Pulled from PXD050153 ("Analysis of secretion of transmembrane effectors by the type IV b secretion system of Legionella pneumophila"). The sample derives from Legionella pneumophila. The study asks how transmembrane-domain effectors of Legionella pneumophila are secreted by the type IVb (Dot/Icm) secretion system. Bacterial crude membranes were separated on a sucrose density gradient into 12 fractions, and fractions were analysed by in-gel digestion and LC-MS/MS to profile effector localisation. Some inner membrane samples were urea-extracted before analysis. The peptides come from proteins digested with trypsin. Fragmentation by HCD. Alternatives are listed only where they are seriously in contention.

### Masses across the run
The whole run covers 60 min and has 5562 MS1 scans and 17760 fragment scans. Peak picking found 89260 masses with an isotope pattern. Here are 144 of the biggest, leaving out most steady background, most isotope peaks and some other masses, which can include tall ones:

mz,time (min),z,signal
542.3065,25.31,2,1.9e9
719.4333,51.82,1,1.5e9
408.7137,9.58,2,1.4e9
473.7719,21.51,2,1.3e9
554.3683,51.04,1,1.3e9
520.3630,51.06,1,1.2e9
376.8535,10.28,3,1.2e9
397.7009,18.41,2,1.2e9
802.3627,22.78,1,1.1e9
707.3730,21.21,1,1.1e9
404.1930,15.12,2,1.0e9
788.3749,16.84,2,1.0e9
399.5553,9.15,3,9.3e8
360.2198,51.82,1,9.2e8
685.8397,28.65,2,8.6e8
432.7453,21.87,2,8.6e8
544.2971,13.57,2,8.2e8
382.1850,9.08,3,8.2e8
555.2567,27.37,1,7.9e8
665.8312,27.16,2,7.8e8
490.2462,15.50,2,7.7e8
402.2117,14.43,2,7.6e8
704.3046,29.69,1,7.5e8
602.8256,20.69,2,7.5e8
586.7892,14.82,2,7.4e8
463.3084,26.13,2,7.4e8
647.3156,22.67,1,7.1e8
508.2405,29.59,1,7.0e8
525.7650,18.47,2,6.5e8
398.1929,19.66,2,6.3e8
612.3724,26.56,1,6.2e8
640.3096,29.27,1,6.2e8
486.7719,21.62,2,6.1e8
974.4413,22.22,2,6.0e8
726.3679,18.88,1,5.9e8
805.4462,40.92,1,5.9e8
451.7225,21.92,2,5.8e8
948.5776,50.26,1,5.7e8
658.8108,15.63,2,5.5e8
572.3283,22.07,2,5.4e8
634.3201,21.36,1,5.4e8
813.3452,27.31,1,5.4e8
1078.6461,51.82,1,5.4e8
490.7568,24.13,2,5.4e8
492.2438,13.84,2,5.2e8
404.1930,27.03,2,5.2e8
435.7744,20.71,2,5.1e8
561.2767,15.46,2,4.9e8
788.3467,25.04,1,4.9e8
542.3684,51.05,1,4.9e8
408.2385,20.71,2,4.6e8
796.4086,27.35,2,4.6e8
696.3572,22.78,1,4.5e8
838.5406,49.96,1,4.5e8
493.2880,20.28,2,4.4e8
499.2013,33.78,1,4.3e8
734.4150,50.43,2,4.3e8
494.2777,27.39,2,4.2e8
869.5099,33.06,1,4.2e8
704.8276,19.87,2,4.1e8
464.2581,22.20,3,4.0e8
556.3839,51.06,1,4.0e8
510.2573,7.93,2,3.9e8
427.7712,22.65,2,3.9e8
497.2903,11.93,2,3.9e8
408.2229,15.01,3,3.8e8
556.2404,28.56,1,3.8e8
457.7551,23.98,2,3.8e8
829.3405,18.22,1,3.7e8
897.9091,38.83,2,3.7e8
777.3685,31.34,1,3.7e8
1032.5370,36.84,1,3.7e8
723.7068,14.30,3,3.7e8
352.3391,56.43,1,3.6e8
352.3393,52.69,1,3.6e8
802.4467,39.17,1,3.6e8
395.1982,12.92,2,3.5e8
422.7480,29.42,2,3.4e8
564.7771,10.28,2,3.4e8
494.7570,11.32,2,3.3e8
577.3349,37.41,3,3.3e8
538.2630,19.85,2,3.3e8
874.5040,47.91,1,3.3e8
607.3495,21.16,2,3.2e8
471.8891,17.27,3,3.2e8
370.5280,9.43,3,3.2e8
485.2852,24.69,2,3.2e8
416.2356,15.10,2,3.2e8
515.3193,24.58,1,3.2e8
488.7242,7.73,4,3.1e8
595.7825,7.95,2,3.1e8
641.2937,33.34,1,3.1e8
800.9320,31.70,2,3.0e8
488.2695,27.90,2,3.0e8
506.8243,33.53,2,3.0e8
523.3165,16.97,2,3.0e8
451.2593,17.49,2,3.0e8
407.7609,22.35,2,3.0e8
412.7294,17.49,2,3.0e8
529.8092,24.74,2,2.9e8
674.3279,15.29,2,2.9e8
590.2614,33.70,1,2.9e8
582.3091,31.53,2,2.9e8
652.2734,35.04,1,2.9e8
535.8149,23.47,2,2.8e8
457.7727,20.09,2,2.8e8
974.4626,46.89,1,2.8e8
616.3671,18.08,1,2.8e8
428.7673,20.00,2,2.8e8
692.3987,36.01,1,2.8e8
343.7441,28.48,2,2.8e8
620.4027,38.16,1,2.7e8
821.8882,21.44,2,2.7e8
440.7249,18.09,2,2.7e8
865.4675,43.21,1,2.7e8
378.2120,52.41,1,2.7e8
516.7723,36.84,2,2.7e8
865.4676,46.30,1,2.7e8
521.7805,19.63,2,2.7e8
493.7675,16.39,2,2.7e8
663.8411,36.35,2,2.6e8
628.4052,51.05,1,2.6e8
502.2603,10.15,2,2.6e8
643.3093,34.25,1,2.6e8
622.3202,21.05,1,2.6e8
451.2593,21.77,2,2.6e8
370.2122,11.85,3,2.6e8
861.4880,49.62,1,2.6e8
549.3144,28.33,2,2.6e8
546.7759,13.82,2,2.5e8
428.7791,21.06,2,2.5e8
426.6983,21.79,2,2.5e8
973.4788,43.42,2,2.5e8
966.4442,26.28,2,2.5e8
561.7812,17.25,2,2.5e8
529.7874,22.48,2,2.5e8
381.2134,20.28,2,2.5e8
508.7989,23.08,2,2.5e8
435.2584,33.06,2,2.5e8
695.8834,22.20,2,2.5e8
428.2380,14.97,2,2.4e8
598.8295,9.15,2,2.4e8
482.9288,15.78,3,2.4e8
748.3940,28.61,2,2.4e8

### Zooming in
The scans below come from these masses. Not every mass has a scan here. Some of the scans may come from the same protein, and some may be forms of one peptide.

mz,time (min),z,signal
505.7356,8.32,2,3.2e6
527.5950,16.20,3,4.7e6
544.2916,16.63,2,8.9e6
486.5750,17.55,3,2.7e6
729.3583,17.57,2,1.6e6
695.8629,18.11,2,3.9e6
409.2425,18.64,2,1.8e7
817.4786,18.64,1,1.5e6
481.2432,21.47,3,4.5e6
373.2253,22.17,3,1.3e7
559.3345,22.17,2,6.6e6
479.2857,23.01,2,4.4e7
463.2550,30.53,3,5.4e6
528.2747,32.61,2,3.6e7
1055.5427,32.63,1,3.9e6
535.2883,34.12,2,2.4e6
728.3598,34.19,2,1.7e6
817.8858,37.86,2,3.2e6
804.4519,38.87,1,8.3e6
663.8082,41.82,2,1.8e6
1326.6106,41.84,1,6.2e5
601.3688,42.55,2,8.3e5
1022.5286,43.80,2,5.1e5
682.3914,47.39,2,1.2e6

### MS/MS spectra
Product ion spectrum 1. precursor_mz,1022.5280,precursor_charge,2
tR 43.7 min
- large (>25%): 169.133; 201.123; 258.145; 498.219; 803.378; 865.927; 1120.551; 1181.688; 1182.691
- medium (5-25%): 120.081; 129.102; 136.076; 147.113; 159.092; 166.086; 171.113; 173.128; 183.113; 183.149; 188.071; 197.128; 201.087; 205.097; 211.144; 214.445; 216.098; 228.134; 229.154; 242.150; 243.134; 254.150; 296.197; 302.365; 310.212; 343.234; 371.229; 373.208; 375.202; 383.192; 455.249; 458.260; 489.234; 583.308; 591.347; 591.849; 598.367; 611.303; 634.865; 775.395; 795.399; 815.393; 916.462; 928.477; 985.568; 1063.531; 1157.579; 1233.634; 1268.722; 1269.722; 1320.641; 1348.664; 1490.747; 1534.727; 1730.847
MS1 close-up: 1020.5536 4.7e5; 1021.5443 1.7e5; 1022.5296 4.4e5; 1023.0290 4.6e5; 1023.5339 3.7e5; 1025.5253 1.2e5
Leading candidate: VTIPVGEDIGFLPGTEE[Methyl]EK (confidence 40%); alternatively VTIPVGEDIGFLPGTE[Methyl]EEK (confidence 40%)
Localization is not certain.
Protein: PhoH family protein (JBJ86_04090, A0A130YAS7)
Labelled peaks for the leading candidate: y1+ 147.113 | y7+ 803.378 | y8+ 916.462 | y9+ 1063.531 | y10+ 1120.551 | y11+ 1233.634 | y12+ 1348.664 | y14+ 1534.727 | y16+ 1730.847 | y16++ 865.927 | b2+ 201.123 | y1-H2O+ 129.102 | y2-H2O+ 258.145 | b2-H2O+ 183.113 | b3-H2O+ 296.197 | a2+ 173.128 | PVG internal 254.150 | IPV internal 310.212 | PVGE internal 383.192 | PVGED internal 498.219 | PVGEDI internal 611.303 | F immonium 120.081

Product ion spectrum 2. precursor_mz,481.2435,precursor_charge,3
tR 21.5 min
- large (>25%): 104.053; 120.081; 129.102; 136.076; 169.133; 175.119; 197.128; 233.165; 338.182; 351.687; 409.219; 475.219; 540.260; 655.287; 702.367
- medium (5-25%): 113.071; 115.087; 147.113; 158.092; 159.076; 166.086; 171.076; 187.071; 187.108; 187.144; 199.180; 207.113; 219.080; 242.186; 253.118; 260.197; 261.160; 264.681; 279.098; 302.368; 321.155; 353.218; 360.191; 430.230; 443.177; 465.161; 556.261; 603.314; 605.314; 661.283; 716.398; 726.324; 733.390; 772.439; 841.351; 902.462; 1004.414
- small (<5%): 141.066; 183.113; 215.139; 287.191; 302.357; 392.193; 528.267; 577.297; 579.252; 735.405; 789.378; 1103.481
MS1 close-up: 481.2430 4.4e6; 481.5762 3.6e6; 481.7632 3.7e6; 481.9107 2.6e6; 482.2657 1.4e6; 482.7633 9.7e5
Leading candidate: LKPVYDADMAYR (confidence 99%)
Protein: Major outer membrane protein (JBJ86_03440, A0AAN5SZX1)
Labelled peaks: y1+ 175.119 | y2+ 338.182 | y3+ 409.219 | y4+ 540.260 | y5+ 655.287 | y6+ 726.324 | y7+ 841.351 | y8+ 1004.414 | y9+ 1103.481 | b2+ 242.186 | b6+ 716.398 | b8+ 902.462 | y1-NH3+ 158.092 | y2-NH3+ 321.155 | y3-NH3+ 392.193 | PVY internal 360.191 | YDAD internal 465.161 | PVYD internal 475.219 | PVYDAD internal 661.283 | M immonium 104.053 | Y immonium 136.076

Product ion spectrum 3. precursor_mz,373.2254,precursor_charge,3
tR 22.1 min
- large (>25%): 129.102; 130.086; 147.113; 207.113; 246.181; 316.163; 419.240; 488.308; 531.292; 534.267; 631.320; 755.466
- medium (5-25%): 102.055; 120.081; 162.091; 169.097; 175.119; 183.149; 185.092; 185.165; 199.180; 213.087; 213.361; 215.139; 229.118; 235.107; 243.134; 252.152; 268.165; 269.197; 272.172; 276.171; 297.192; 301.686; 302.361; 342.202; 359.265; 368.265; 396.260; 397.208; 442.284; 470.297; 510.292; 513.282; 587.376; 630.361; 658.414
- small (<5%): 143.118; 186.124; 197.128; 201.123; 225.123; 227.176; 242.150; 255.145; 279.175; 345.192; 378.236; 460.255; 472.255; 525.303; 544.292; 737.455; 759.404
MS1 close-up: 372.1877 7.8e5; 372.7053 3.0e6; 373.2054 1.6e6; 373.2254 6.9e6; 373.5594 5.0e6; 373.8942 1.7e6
Leading candidate: SFKPAVELVK (confidence 99%)
Protein: Rieske (2Fe-2S) protein (ndoA, A0A378KBT7)
Labelled peaks: y1+ 147.113 | y2+ 246.181 | y3+ 359.265 | y4+ 488.308 | y5+ 587.376 | y6+ 658.414 | y7+ 755.466 | y7++ 378.236 | y8++ 442.284 | b2+ 235.107 | b4+ 460.255 | b5+ 531.292 | b6+ 630.361 | b7+ 759.404 | y1-H2O+ 129.102 | y1-NH3+ 130.086 | y4-H2O+ 470.297 | y7-H2O+ 737.455 | b3-H2O+ 345.192 | b5-H2O+ 513.282 | a2+ 207.113 | PA internal 169.097 | VE-CO internal 201.123 | EL-CO internal 215.139 | EL-H2O internal 225.123 | VE internal 229.118 | EL internal 243.134 | PAV internal 268.165 | FK internal 276.171 | KPA internal 297.192 | VEL internal 342.202 | KPAV internal 396.260 | PAVE internal 397.208 | PAVEL internal 510.292 | E immonium 102.055 | F immonium 120.081

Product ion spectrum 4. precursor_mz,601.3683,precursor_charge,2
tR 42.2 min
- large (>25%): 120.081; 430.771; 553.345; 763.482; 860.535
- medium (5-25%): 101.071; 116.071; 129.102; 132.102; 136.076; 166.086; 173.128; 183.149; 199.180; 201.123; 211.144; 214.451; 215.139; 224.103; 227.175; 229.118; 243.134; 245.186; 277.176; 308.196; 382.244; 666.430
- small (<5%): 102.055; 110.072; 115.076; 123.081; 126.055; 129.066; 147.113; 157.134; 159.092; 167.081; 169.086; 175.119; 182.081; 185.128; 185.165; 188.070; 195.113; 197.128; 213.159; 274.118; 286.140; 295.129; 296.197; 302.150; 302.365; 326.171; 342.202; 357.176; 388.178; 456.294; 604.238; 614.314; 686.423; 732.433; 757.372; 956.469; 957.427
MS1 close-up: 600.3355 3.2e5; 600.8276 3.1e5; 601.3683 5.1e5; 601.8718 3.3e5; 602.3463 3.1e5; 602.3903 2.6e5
Leading candidate: IDIPPLPPALR (confidence 99%)
Protein: Major outer membrane protein (JBJ86_03440, A0AAN5SZX1)
Labelled peaks: y1+ 175.119 | y4+ 456.294 | y5+ 553.345 | y5++ 277.176 | y6+ 666.430 | y7+ 763.482 | y7++ 382.244 | y8+ 860.535 | y8++ 430.771 | b2+ 229.118 | b3+ 342.202 | a2+ 201.123 | AL-CO internal 157.134 | IP-CO internal 183.149 | AL internal 185.128 | PP internal 195.113 | IP internal 211.144 | IPP internal 308.196 | DIP internal 326.171

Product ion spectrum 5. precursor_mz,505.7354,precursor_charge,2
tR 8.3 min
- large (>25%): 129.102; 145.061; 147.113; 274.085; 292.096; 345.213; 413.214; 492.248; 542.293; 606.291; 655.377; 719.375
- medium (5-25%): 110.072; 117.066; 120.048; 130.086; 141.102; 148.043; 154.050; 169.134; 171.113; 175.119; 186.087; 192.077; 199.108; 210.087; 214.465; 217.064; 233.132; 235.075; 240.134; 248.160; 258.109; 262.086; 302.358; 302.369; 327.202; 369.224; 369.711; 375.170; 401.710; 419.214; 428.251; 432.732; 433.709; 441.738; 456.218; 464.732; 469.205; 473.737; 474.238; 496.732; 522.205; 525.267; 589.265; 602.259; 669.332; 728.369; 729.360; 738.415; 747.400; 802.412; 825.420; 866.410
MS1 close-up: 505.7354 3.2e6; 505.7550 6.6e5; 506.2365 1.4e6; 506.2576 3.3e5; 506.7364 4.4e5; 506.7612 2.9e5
Leading candidate: M[Oxidation]DNTNTGLK with an M+1 precursor (confidence 45%)
Protein: PhoH family protein (JBJ86_04090, A0A130YAS7), if the peptide is right
Labelled peaks: y1+ 147.113 | y7+ 747.400 | y1-H2O+ 129.102 | y1-NH3+ 130.086 | a1+ 120.048 | a2+ 235.075

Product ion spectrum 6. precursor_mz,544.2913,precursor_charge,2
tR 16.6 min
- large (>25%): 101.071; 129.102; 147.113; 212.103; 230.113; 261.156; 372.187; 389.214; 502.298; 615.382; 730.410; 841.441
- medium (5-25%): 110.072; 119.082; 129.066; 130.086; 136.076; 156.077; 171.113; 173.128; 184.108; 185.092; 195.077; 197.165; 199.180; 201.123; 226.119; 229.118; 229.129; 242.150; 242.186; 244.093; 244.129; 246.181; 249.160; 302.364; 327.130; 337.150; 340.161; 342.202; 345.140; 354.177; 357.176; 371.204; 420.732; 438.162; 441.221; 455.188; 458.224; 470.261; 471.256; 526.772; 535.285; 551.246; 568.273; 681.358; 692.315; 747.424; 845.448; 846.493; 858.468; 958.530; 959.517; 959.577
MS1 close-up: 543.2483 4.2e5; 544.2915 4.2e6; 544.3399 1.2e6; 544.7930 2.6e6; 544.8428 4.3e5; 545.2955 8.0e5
Leading candidate: GATQDLLQNK (confidence 99%)
Protein: PhoH family protein (JBJ86_04090, A0A130YAS7)
Labelled peaks: y1+ 147.113 | y2+ 261.156 | y3+ 389.214 | y4+ 502.298 | y5+ 615.382 | y6+ 730.410 | y7+ 858.468 | y8+ 959.517 | b2+ 129.066 | b3+ 230.113 | y1-H2O+ 129.102 | y1-NH3+ 130.086 | y2-NH3+ 244.129 | y3-H2O+ 371.204 | y3-NH3+ 372.187 | y7-NH3+ 841.441 | y7-H2O++ 420.732 | y8-H2O++ 471.256 | b3-H2O+ 212.103 | b4-H2O+ 340.161 | b5-H2O+ 455.188 | b6-H2O+ 568.273 | b7-H2O+ 681.358 | a2+ 101.071 | precursor-H2O++ 535.285 | DL-CO internal 201.123 | DL internal 229.118 | LQ internal 242.150 | QD internal 244.093 | TQD-H2O internal 327.130 | DLL internal 342.202 | TQD internal 345.140 | QDL internal 357.176 | TQDL internal 458.224 | QDLL internal 470.261

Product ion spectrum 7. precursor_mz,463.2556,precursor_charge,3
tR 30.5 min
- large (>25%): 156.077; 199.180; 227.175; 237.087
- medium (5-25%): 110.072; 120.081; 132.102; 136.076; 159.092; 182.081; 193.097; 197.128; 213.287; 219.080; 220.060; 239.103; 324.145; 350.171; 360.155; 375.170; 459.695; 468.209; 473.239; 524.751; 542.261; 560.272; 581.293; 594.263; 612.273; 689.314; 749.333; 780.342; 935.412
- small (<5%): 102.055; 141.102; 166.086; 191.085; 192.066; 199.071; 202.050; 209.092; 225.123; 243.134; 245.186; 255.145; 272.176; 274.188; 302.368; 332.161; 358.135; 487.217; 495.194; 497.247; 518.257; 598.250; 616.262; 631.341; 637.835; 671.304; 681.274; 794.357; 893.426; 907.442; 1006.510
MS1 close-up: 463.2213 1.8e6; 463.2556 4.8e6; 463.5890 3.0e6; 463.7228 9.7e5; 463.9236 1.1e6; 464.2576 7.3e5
Leading candidate: ILIIWHDNQVH (confidence 99%)
Protein: Rieske (2Fe-2S) protein (ndoA, A0A378KBT7)
Labelled peaks: y1+ 156.077 | y2+ 255.145 | y4+ 497.247 | y5+ 612.273 | y6+ 749.333 | y6++ 375.170 | y7+ 935.412 | y7++ 468.209 | y8++ 524.751 | y8+++ 350.171 | y9++ 581.293 | y10++ 637.835 | b2+ 227.175 | y5-H2O+ 594.263 | y7-NH3++ 459.695 | a2+ 199.180 | WH internal 324.145 | DNQ internal 358.135 | HDNQ internal 495.194 | H immonium 110.072 | W immonium 159.092

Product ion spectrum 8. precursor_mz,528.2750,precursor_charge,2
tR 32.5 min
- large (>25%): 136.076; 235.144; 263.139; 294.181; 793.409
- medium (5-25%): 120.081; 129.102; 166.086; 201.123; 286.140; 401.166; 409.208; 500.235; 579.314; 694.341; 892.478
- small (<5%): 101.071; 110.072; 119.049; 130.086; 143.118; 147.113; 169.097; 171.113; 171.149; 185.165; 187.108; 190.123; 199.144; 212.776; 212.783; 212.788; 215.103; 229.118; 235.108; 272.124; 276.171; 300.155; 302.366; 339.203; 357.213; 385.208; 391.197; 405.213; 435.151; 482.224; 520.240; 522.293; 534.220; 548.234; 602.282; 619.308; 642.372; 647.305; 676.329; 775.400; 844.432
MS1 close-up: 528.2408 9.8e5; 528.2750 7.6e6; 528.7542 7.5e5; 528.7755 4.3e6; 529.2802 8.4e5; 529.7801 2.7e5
Leading candidate: YVVDGIDFK (confidence 99%)
Protein: Polyhydroxyalkanoate biosynthesis repressor PhaR (JBK99_07265, A0A128SU86)
Labelled peaks: y1+ 147.113 | y2+ 294.181 | y3+ 409.208 | y4+ 522.293 | y5+ 579.314 | y6+ 694.341 | y7+ 793.409 | y8+ 892.478 | b2+ 263.139 | y1-H2O+ 129.102 | y1-NH3+ 130.086 | y2-H2O+ 276.171 | y3-H2O+ 391.197 | y6-H2O+ 676.329 | y7-H2O+ 775.400 | a2+ 235.144 | GI-CO internal 143.118 | GI internal 171.113 | VV-CO internal 171.149 | VD-CO internal 187.108 | VV internal 199.144 | ID-CO internal 201.123 | VD internal 215.103 | ID internal 229.118 | VDG internal 272.124 | DGI internal 286.140 | VDGI internal 385.208 | DGID internal 401.166 | F immonium 120.081 | Y immonium 136.076

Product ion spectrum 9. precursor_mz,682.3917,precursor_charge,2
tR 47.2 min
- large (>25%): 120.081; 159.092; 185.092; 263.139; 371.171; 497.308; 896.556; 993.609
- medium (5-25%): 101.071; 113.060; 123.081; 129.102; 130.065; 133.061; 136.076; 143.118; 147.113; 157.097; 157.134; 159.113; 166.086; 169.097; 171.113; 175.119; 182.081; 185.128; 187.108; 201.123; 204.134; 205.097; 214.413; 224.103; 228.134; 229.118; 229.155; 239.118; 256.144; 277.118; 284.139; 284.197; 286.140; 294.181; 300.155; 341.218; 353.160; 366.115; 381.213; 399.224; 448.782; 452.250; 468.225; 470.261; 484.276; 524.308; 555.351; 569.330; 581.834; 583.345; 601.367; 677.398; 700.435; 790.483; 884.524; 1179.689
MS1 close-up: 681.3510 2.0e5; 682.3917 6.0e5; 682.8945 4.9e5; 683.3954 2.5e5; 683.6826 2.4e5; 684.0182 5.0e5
Leading candidate: SPWPPVVGNLLGK (confidence 99%)
Protein: Rieske (2Fe-2S) protein (ndoA, A0A378KBT7)
Labelled peaks: y1+ 147.113 | y2+ 204.134 | y6+ 601.367 | y7+ 700.435 | y9+ 896.556 | y9++ 448.782 | y10+ 993.609 | y10++ 497.308 | y11+ 1179.689 | b2+ 185.092 | b3+ 371.171 | b4+ 468.225 | y1-H2O+ 129.102 | y2-NH3+ 187.108 | y11-NH3++ 581.834 | b3-H2O+ 353.160 | a2+ 157.097 | LG-CO internal 143.118 | LG internal 171.113 | NL internal 228.134 | PW-CO internal 256.144 | PW internal 284.139 | LLG internal 284.197 | PPV internal 294.181 | NLL internal 341.218 | W immonium 159.092

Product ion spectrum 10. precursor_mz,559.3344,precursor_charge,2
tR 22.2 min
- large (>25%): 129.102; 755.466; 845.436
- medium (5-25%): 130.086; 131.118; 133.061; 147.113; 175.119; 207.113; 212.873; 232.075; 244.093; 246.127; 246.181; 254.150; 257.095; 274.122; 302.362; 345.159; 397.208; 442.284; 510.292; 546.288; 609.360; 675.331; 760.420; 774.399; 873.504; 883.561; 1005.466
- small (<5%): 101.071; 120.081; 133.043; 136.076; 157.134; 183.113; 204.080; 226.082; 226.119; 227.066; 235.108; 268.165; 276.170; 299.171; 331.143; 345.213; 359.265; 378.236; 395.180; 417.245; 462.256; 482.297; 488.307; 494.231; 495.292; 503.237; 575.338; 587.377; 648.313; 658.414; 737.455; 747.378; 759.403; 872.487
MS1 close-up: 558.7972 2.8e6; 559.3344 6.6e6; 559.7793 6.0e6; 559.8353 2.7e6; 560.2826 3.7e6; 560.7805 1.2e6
Same neutral mass as scan 3, in a different charge state and at about the same time. Recurring here: that scan's y2+, y3+, y4+, y5+, y6+, y7+, y7++ and y8++.
Leading candidate: SFKPAVELVK (confidence 99%)
Protein: Rieske (2Fe-2S) protein (ndoA, A0A378KBT7)
Labelled peaks: y1+ 147.113 | y2+ 246.181 | y3+ 359.265 | y4+ 488.307 | y5+ 587.377 | y6+ 658.414 | y7+ 755.466 | y7++ 378.236 | y8+ 883.561 | y8++ 442.284 | b2+ 235.108 | b7+ 759.403 | b8+ 872.487 | y1-H2O+ 129.102 | y1-NH3+ 130.086 | y7-H2O+ 737.455 | a2+ 207.113 | PAV internal 268.165 | PAVE internal 397.208 | PAVEL internal 510.292 | PAVELV internal 609.360 | F immonium 120.081
Apparently also in the isolation window: IC[Carbamidomethyl]AVEELER, 2+, precursor 559.78. Ions: y1+ 175.119 | b2+ 274.122 | b3+ 345.159 | y3+ 417.245 | y4+ 546.288 | y5+ 675.331 | y6+ 774.399 | y7+ 845.436 | y8+ 1005.466

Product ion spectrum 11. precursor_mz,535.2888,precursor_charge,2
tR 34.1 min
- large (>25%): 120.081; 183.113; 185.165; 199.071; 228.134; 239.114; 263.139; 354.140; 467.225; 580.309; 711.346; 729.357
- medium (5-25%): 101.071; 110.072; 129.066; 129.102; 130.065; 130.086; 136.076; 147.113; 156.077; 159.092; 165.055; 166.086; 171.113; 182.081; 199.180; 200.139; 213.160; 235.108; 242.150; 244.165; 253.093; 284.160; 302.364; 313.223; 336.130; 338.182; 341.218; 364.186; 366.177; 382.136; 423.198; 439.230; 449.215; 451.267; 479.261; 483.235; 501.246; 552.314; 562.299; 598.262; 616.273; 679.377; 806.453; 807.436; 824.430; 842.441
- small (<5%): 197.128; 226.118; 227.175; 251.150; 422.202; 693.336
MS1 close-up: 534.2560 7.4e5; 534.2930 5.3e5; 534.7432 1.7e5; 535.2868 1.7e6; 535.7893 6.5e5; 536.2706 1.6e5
Leading candidate: GAVILDHTPF (confidence 99%)
Protein: Alanine--tRNA ligase (alaS, Q5ZUJ9)
Labelled peaks: y1+ 166.086 | y2+ 263.139 | y3+ 364.186 | y4+ 501.246 | y5+ 616.273 | y6+ 729.357 | y7+ 842.441 | b2+ 129.066 | b3+ 228.134 | b4+ 341.218 | b8+ 807.436 | y4-H2O+ 483.235 | y5-H2O+ 598.262 | y6-H2O+ 711.346 | y7-H2O+ 824.430 | a2+ 101.071 | a3+ 200.139 | a4+ 313.223 | AV internal 171.113 | VI-CO internal 185.165 | IL-CO internal 199.180 | VI internal 213.160 | IL internal 227.175 | HT internal 239.114 | DH internal 253.093 | DHT-H2O internal 336.130 | DHT internal 354.140 | LDH internal 366.177 | LDHT internal 467.225 | ILDH internal 479.261 | H immonium 110.072 | F immonium 120.081

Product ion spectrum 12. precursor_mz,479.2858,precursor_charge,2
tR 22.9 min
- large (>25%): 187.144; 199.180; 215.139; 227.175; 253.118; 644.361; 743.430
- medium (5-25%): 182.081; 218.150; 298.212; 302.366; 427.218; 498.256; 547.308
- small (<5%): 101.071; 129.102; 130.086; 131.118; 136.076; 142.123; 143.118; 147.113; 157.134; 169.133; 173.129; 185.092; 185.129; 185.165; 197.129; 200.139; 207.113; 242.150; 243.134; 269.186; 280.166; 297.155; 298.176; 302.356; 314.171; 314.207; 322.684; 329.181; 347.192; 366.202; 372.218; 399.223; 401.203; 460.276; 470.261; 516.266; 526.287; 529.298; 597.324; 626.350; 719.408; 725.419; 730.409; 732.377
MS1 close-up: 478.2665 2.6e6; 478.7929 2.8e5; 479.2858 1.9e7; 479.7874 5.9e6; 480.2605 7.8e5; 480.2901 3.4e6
Leading candidate: TIVPSLEAK (confidence 99%)
Protein: Major outer membrane protein (JBJ86_03440, A0AAN5SZX1)
Labelled peaks: y1+ 147.113 | y2+ 218.150 | y3+ 347.192 | y4+ 460.276 | y5+ 547.308 | y6+ 644.361 | y6++ 322.684 | y7+ 743.430 | y7++ 372.218 | b2+ 215.139 | b3+ 314.207 | y1-H2O+ 129.102 | y1-NH3+ 130.086 | y2-H2O+ 200.139 | y3-H2O+ 329.181 | y5-H2O+ 529.298 | y6-H2O+ 626.350 | y6-NH3++ 314.171 | y7-H2O+ 725.419 | b2-H2O+ 197.129 | a2+ 187.144 | PS internal 185.092 | LE internal 243.134 | PSL-H2O internal 280.166 | PSL internal 298.176 | SLEA internal 401.203 | PSLE internal 427.218 | PSLEA internal 498.256

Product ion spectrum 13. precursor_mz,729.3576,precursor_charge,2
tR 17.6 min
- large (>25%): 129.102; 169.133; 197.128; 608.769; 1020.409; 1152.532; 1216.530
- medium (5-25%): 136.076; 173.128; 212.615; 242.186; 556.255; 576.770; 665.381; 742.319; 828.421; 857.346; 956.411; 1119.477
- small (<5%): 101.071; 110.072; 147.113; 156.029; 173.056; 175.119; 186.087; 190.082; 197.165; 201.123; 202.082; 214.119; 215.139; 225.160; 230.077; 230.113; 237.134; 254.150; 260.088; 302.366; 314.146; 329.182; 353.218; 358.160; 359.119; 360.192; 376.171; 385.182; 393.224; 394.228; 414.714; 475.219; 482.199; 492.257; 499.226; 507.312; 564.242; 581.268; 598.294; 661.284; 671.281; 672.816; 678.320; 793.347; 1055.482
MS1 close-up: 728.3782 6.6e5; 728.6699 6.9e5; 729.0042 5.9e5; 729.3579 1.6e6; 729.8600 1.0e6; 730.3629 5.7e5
Compared with scan 2, the neutral mass is about 15.99 Da heavier. The peaks in common include scan 2's b2+ and y1+. Shifted by that mass: that scan's y4+ to 556.255, y5+ to 671.281, y6+ to 742.319, y7+ to 857.346, y8+ to 1020.409.
Leading candidate: LKPVYDADM[Oxidation]AYR (confidence 99%)
Protein: Major outer membrane protein (JBJ86_03440, A0AAN5SZX1)
Labelled peaks: y1+ 175.119 | y4+ 556.255 | y5+ 671.281 | y6+ 742.319 | y7+ 857.346 | y8+ 1020.409 | y9+ 1119.477 | y10+ 1216.530 | y10++ 608.769 | y11++ 672.816 | b2+ 242.186 | y4-CH4SO+ 492.257 | y6-CH4SO+ 678.320 | y7-CH4SO+ 793.347 | y8-CH4SO+ 956.411 | y9-CH4SO+ 1055.482 | y10-CH4SO+ 1152.532 | y10-CH4SO++ 576.770 | b2-NH3+ 225.160 | PVY internal 360.192 | PVYD internal 475.219 | PVYDAD internal 661.284 | Y immonium 136.076

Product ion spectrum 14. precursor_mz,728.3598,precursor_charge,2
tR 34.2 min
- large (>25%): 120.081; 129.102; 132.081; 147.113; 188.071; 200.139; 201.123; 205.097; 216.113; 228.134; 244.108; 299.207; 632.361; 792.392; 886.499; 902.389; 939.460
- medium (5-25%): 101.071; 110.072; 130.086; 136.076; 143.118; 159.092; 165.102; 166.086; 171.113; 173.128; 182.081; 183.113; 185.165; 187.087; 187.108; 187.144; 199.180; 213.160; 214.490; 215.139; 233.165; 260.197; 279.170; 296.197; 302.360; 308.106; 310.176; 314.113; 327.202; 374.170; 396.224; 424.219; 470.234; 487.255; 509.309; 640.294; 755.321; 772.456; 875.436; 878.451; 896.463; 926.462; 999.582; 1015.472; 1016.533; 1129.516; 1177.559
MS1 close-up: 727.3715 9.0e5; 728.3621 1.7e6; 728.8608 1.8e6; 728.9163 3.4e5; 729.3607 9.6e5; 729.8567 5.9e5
Leading candidate: LGGVNLFDNTDYK (confidence 99%)
Protein: Major outer membrane protein (JBJ86_03440, A0AAN5SZX1)
Labelled peaks: y1+ 147.113 | y2+ 310.176 | y5+ 640.294 | y6+ 755.321 | y7+ 902.389 | y8+ 1015.472 | y9+ 1129.516 | b2+ 171.113 | b3+ 228.134 | b4+ 327.202 | y1-H2O+ 129.102 | y1-NH3+ 130.086 | b5-NH3+ 424.219 | a2+ 143.118 | a3+ 200.139 | a4+ 299.207 | F immonium 120.081 | Y immonium 136.076

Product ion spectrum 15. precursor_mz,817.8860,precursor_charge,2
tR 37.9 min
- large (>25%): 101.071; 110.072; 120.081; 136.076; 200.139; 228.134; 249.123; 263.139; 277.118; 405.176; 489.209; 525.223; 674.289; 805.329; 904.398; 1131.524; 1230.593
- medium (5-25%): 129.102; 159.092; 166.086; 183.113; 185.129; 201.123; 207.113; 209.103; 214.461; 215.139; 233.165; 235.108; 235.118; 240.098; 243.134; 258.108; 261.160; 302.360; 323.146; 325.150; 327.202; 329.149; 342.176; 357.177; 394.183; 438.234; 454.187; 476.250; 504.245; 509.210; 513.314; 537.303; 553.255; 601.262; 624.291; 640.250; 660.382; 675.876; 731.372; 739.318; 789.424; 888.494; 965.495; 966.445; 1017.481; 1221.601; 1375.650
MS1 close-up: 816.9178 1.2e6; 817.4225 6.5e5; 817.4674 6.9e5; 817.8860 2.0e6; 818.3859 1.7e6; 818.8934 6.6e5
Leading candidate: FEQVNLVMGQHADF (confidence 99%)
Protein: Major outer membrane protein (JBJ86_03440, A0AAN5SZX1)
Labelled peaks: y1+ 166.086 | y4+ 489.209 | y6+ 674.289 | y7+ 805.329 | y8+ 904.398 | y9+ 1017.481 | y10+ 1131.524 | y11+ 1230.593 | b2+ 277.118 | b3+ 405.176 | b4+ 504.245 | b6+ 731.372 | b5-NH3+ 601.262 | a2+ 249.123 | a4+ 476.250 | QV-CO internal 200.139 | HA internal 209.103 | QV internal 228.134 | EQ-H2O internal 240.098 | EQ internal 258.108 | GQH internal 323.146 | VNL internal 327.202 | QVN internal 342.176 | EQV internal 357.177 | GQHA internal 394.183 | MGQH internal 454.187 | Q immonium 101.071 | H immonium 110.072 | F immonium 120.081

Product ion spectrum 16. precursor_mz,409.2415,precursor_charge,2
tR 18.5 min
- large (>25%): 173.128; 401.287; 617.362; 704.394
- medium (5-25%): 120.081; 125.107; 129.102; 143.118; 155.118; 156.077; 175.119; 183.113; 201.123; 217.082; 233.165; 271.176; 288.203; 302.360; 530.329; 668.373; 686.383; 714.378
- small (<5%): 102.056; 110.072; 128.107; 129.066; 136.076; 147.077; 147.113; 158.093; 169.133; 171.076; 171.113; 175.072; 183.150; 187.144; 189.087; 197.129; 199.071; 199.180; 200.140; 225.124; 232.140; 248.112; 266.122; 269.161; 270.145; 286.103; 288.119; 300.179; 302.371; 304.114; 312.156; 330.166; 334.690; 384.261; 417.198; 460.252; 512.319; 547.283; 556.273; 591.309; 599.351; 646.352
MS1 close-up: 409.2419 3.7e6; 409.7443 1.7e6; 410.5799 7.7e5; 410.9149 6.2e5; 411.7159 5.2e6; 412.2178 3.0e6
Leading candidate: LSSEILR (confidence 99%)
Protein: Polyhydroxyalkanoate biosynthesis repressor PhaR (JBK99_07265, A0A128SU86)
Labelled peaks: y1+ 175.119 | y2+ 288.203 | y3+ 401.287 | y4+ 530.329 | y5+ 617.362 | y6+ 704.394 | b2+ 201.123 | b4+ 417.198 | y1-NH3+ 158.093 | y2-NH3+ 271.176 | y3-NH3+ 384.261 | y4-H2O+ 512.319 | y5-H2O+ 599.351 | y5-H2O++ 300.179 | y6-H2O+ 686.383 | b2-H2O+ 183.113 | b3-H2O+ 270.145 | a2+ 173.128 | SS-CO internal 147.077 | SS internal 175.072 | SE-CO internal 189.087 | SE-H2O internal 199.071 | SE internal 217.082 | SSE-H2O internal 286.103 | SSE internal 304.114 | SEI-H2O internal 312.156 | SEI internal 330.166 | E immonium 102.056

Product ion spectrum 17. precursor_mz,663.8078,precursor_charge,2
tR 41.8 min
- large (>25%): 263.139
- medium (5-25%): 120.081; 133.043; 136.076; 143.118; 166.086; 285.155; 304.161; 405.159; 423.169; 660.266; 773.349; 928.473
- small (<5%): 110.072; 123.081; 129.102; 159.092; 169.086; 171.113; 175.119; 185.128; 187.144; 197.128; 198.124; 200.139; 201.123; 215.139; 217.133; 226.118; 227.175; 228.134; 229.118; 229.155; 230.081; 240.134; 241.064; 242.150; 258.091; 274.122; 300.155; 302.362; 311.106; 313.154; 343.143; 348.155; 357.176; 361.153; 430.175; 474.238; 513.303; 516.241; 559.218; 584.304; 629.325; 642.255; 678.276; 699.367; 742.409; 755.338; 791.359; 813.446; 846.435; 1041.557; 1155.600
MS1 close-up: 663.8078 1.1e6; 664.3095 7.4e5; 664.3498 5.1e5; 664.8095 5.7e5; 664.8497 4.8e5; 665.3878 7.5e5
Leading candidate: ITESC[Carbamidomethyl]SIIC[Carbamidomethyl]PF (confidence 99%)
Protein: Rieske (2Fe-2S) protein (ndoA, A0A378KBT7)
Labelled peaks: y1+ 166.086 | y2+ 263.139 | y3+ 423.169 | b2+ 215.139 | b6+ 678.276 | b7+ 791.359 | y3-H2O+ 405.159 | b2-H2O+ 197.128 | b6-H2O+ 660.266 | b7-H2O+ 773.349 | a2+ 187.144 | SI internal 201.123 | II internal 227.175 | C[Carbamidomethyl]P internal 258.091 | IC[Carbamidomethyl] internal 274.122 | C[Carbamidomethyl]SI-H2O internal 343.143 | C[Carbamidomethyl]SI internal 361.153 | C[Carbamidomethyl]SII internal 474.238 | F immonium 120.081 | C(cam) immonium 133.043

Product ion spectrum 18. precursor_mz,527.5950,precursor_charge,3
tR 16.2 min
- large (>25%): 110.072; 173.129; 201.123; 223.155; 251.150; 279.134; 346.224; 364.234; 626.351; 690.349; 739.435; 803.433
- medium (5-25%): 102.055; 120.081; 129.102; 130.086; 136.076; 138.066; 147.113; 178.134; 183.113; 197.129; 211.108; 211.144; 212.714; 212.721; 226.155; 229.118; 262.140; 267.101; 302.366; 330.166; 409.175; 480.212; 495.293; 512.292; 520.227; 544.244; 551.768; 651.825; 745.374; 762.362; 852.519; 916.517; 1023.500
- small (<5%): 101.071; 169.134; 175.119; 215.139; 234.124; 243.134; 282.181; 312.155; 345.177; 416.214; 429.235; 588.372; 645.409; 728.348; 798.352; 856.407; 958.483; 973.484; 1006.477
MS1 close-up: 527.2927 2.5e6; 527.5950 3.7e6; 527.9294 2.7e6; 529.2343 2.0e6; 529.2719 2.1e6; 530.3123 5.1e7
Leading candidate: SLEVEPKPHGNNPY (confidence 80%)
Protein: Patatin-like phospholipase family protein (JBJ86_13590, A0AAN5PIS8), if the peptide is right
Labelled peaks: y2+ 279.134 | y7+ 798.352 | y9+ 1023.500 | b2+ 201.123 | b3+ 330.166 | b4+ 429.235 | b12++ 651.825 | y9-NH3+ 1006.477 | b2-H2O+ 183.113 | b3-H2O+ 312.155 | a2+ 173.129 | PHGNN internal 520.227 | E immonium 102.055 | H immonium 110.072 | Y immonium 136.076

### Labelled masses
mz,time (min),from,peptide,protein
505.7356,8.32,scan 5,M[Oxidation]DNTNTGLK with an M+1 precursor (only a guess),"PhoH family protein (A0A130YAS7), if the peptide is right"
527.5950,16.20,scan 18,SLEVEPKPHGNNPY (uncertain),"Patatin-like phospholipase family protein (A0AAN5PIS8), if the peptide is right"
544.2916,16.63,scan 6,GATQDLLQNK,PhoH family protein (A0A130YAS7)
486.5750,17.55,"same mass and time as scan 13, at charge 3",LKPVYDADM[Oxidation]AYR,Major outer membrane protein (A0AAN5SZX1)
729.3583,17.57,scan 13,LKPVYDADM[Oxidation]AYR,Major outer membrane protein (A0AAN5SZX1)
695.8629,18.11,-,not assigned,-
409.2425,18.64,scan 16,LSSEILR,Polyhydroxyalkanoate biosynthesis repressor PhaR (A0A128SU86)
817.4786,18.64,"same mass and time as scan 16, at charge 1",LSSEILR,Polyhydroxyalkanoate biosynthesis repressor PhaR (A0A128SU86)
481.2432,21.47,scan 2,LKPVYDADMAYR,Major outer membrane protein (A0AAN5SZX1)
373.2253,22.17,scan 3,SFKPAVELVK,ndoA
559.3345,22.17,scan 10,SFKPAVELVK,ndoA
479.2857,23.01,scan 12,TIVPSLEAK,Major outer membrane protein (A0AAN5SZX1)
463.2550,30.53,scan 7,ILIIWHDNQVH,ndoA
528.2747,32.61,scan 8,YVVDGIDFK,Polyhydroxyalkanoate biosynthesis repressor PhaR (A0A128SU86)
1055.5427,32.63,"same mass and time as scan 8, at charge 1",YVVDGIDFK,Polyhydroxyalkanoate biosynthesis repressor PhaR (A0A128SU86)
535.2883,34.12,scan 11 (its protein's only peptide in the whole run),GAVILDHTPF,alaS (rests on one peptide)
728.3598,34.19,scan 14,LGGVNLFDNTDYK,Major outer membrane protein (A0AAN5SZX1)
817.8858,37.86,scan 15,FEQVNLVMGQHADF,Major outer membrane protein (A0AAN5SZX1)
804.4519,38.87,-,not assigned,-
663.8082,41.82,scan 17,ITESC[Carbamidomethyl]SIIC[Carbamidomethyl]PF,ndoA
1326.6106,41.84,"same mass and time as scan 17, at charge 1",ITESC[Carbamidomethyl]SIIC[Carbamidomethyl]PF,ndoA
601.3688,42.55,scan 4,IDIPPLPPALR,Major outer membrane protein (A0AAN5SZX1)
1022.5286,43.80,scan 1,VTIPVGEDIGFLPGTEE[Methyl]EK (site uncertain),PhoH family protein (A0A130YAS7)
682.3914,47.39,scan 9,SPWPPVVGNLLGK,ndoA

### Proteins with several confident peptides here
- Scans 1 and 6: 2 peptides of PhoH family protein (JBJ86_04090, A0A130YAS7). These scans cover residues 314-332 and 359-368 of its 468 residues. Scan 5 may belong here too.
- Scans 2, 4, 12, 13, 14 and 15: 5 peptides of Major outer membrane protein (JBJ86_03440, A0AAN5SZX1). These scans cover residues 50-61, 114-124, 137-150, 182-194 and 254-262 of its 323 residues.
- Scans 3, 7, 9, 10 and 17: 4 peptides of Rieske (2Fe-2S) protein (ndoA, A0A378KBT7). These scans cover residues 2-11, 27-37, 55-65 and 81-93 of its 117 residues.
- Scans 8 and 16: 2 peptides of Polyhydroxyalkanoate biosynthesis repressor PhaR (JBK99_07265, A0A128SU86). These scans cover residues 30-38 and 68-74 of its 132 residues.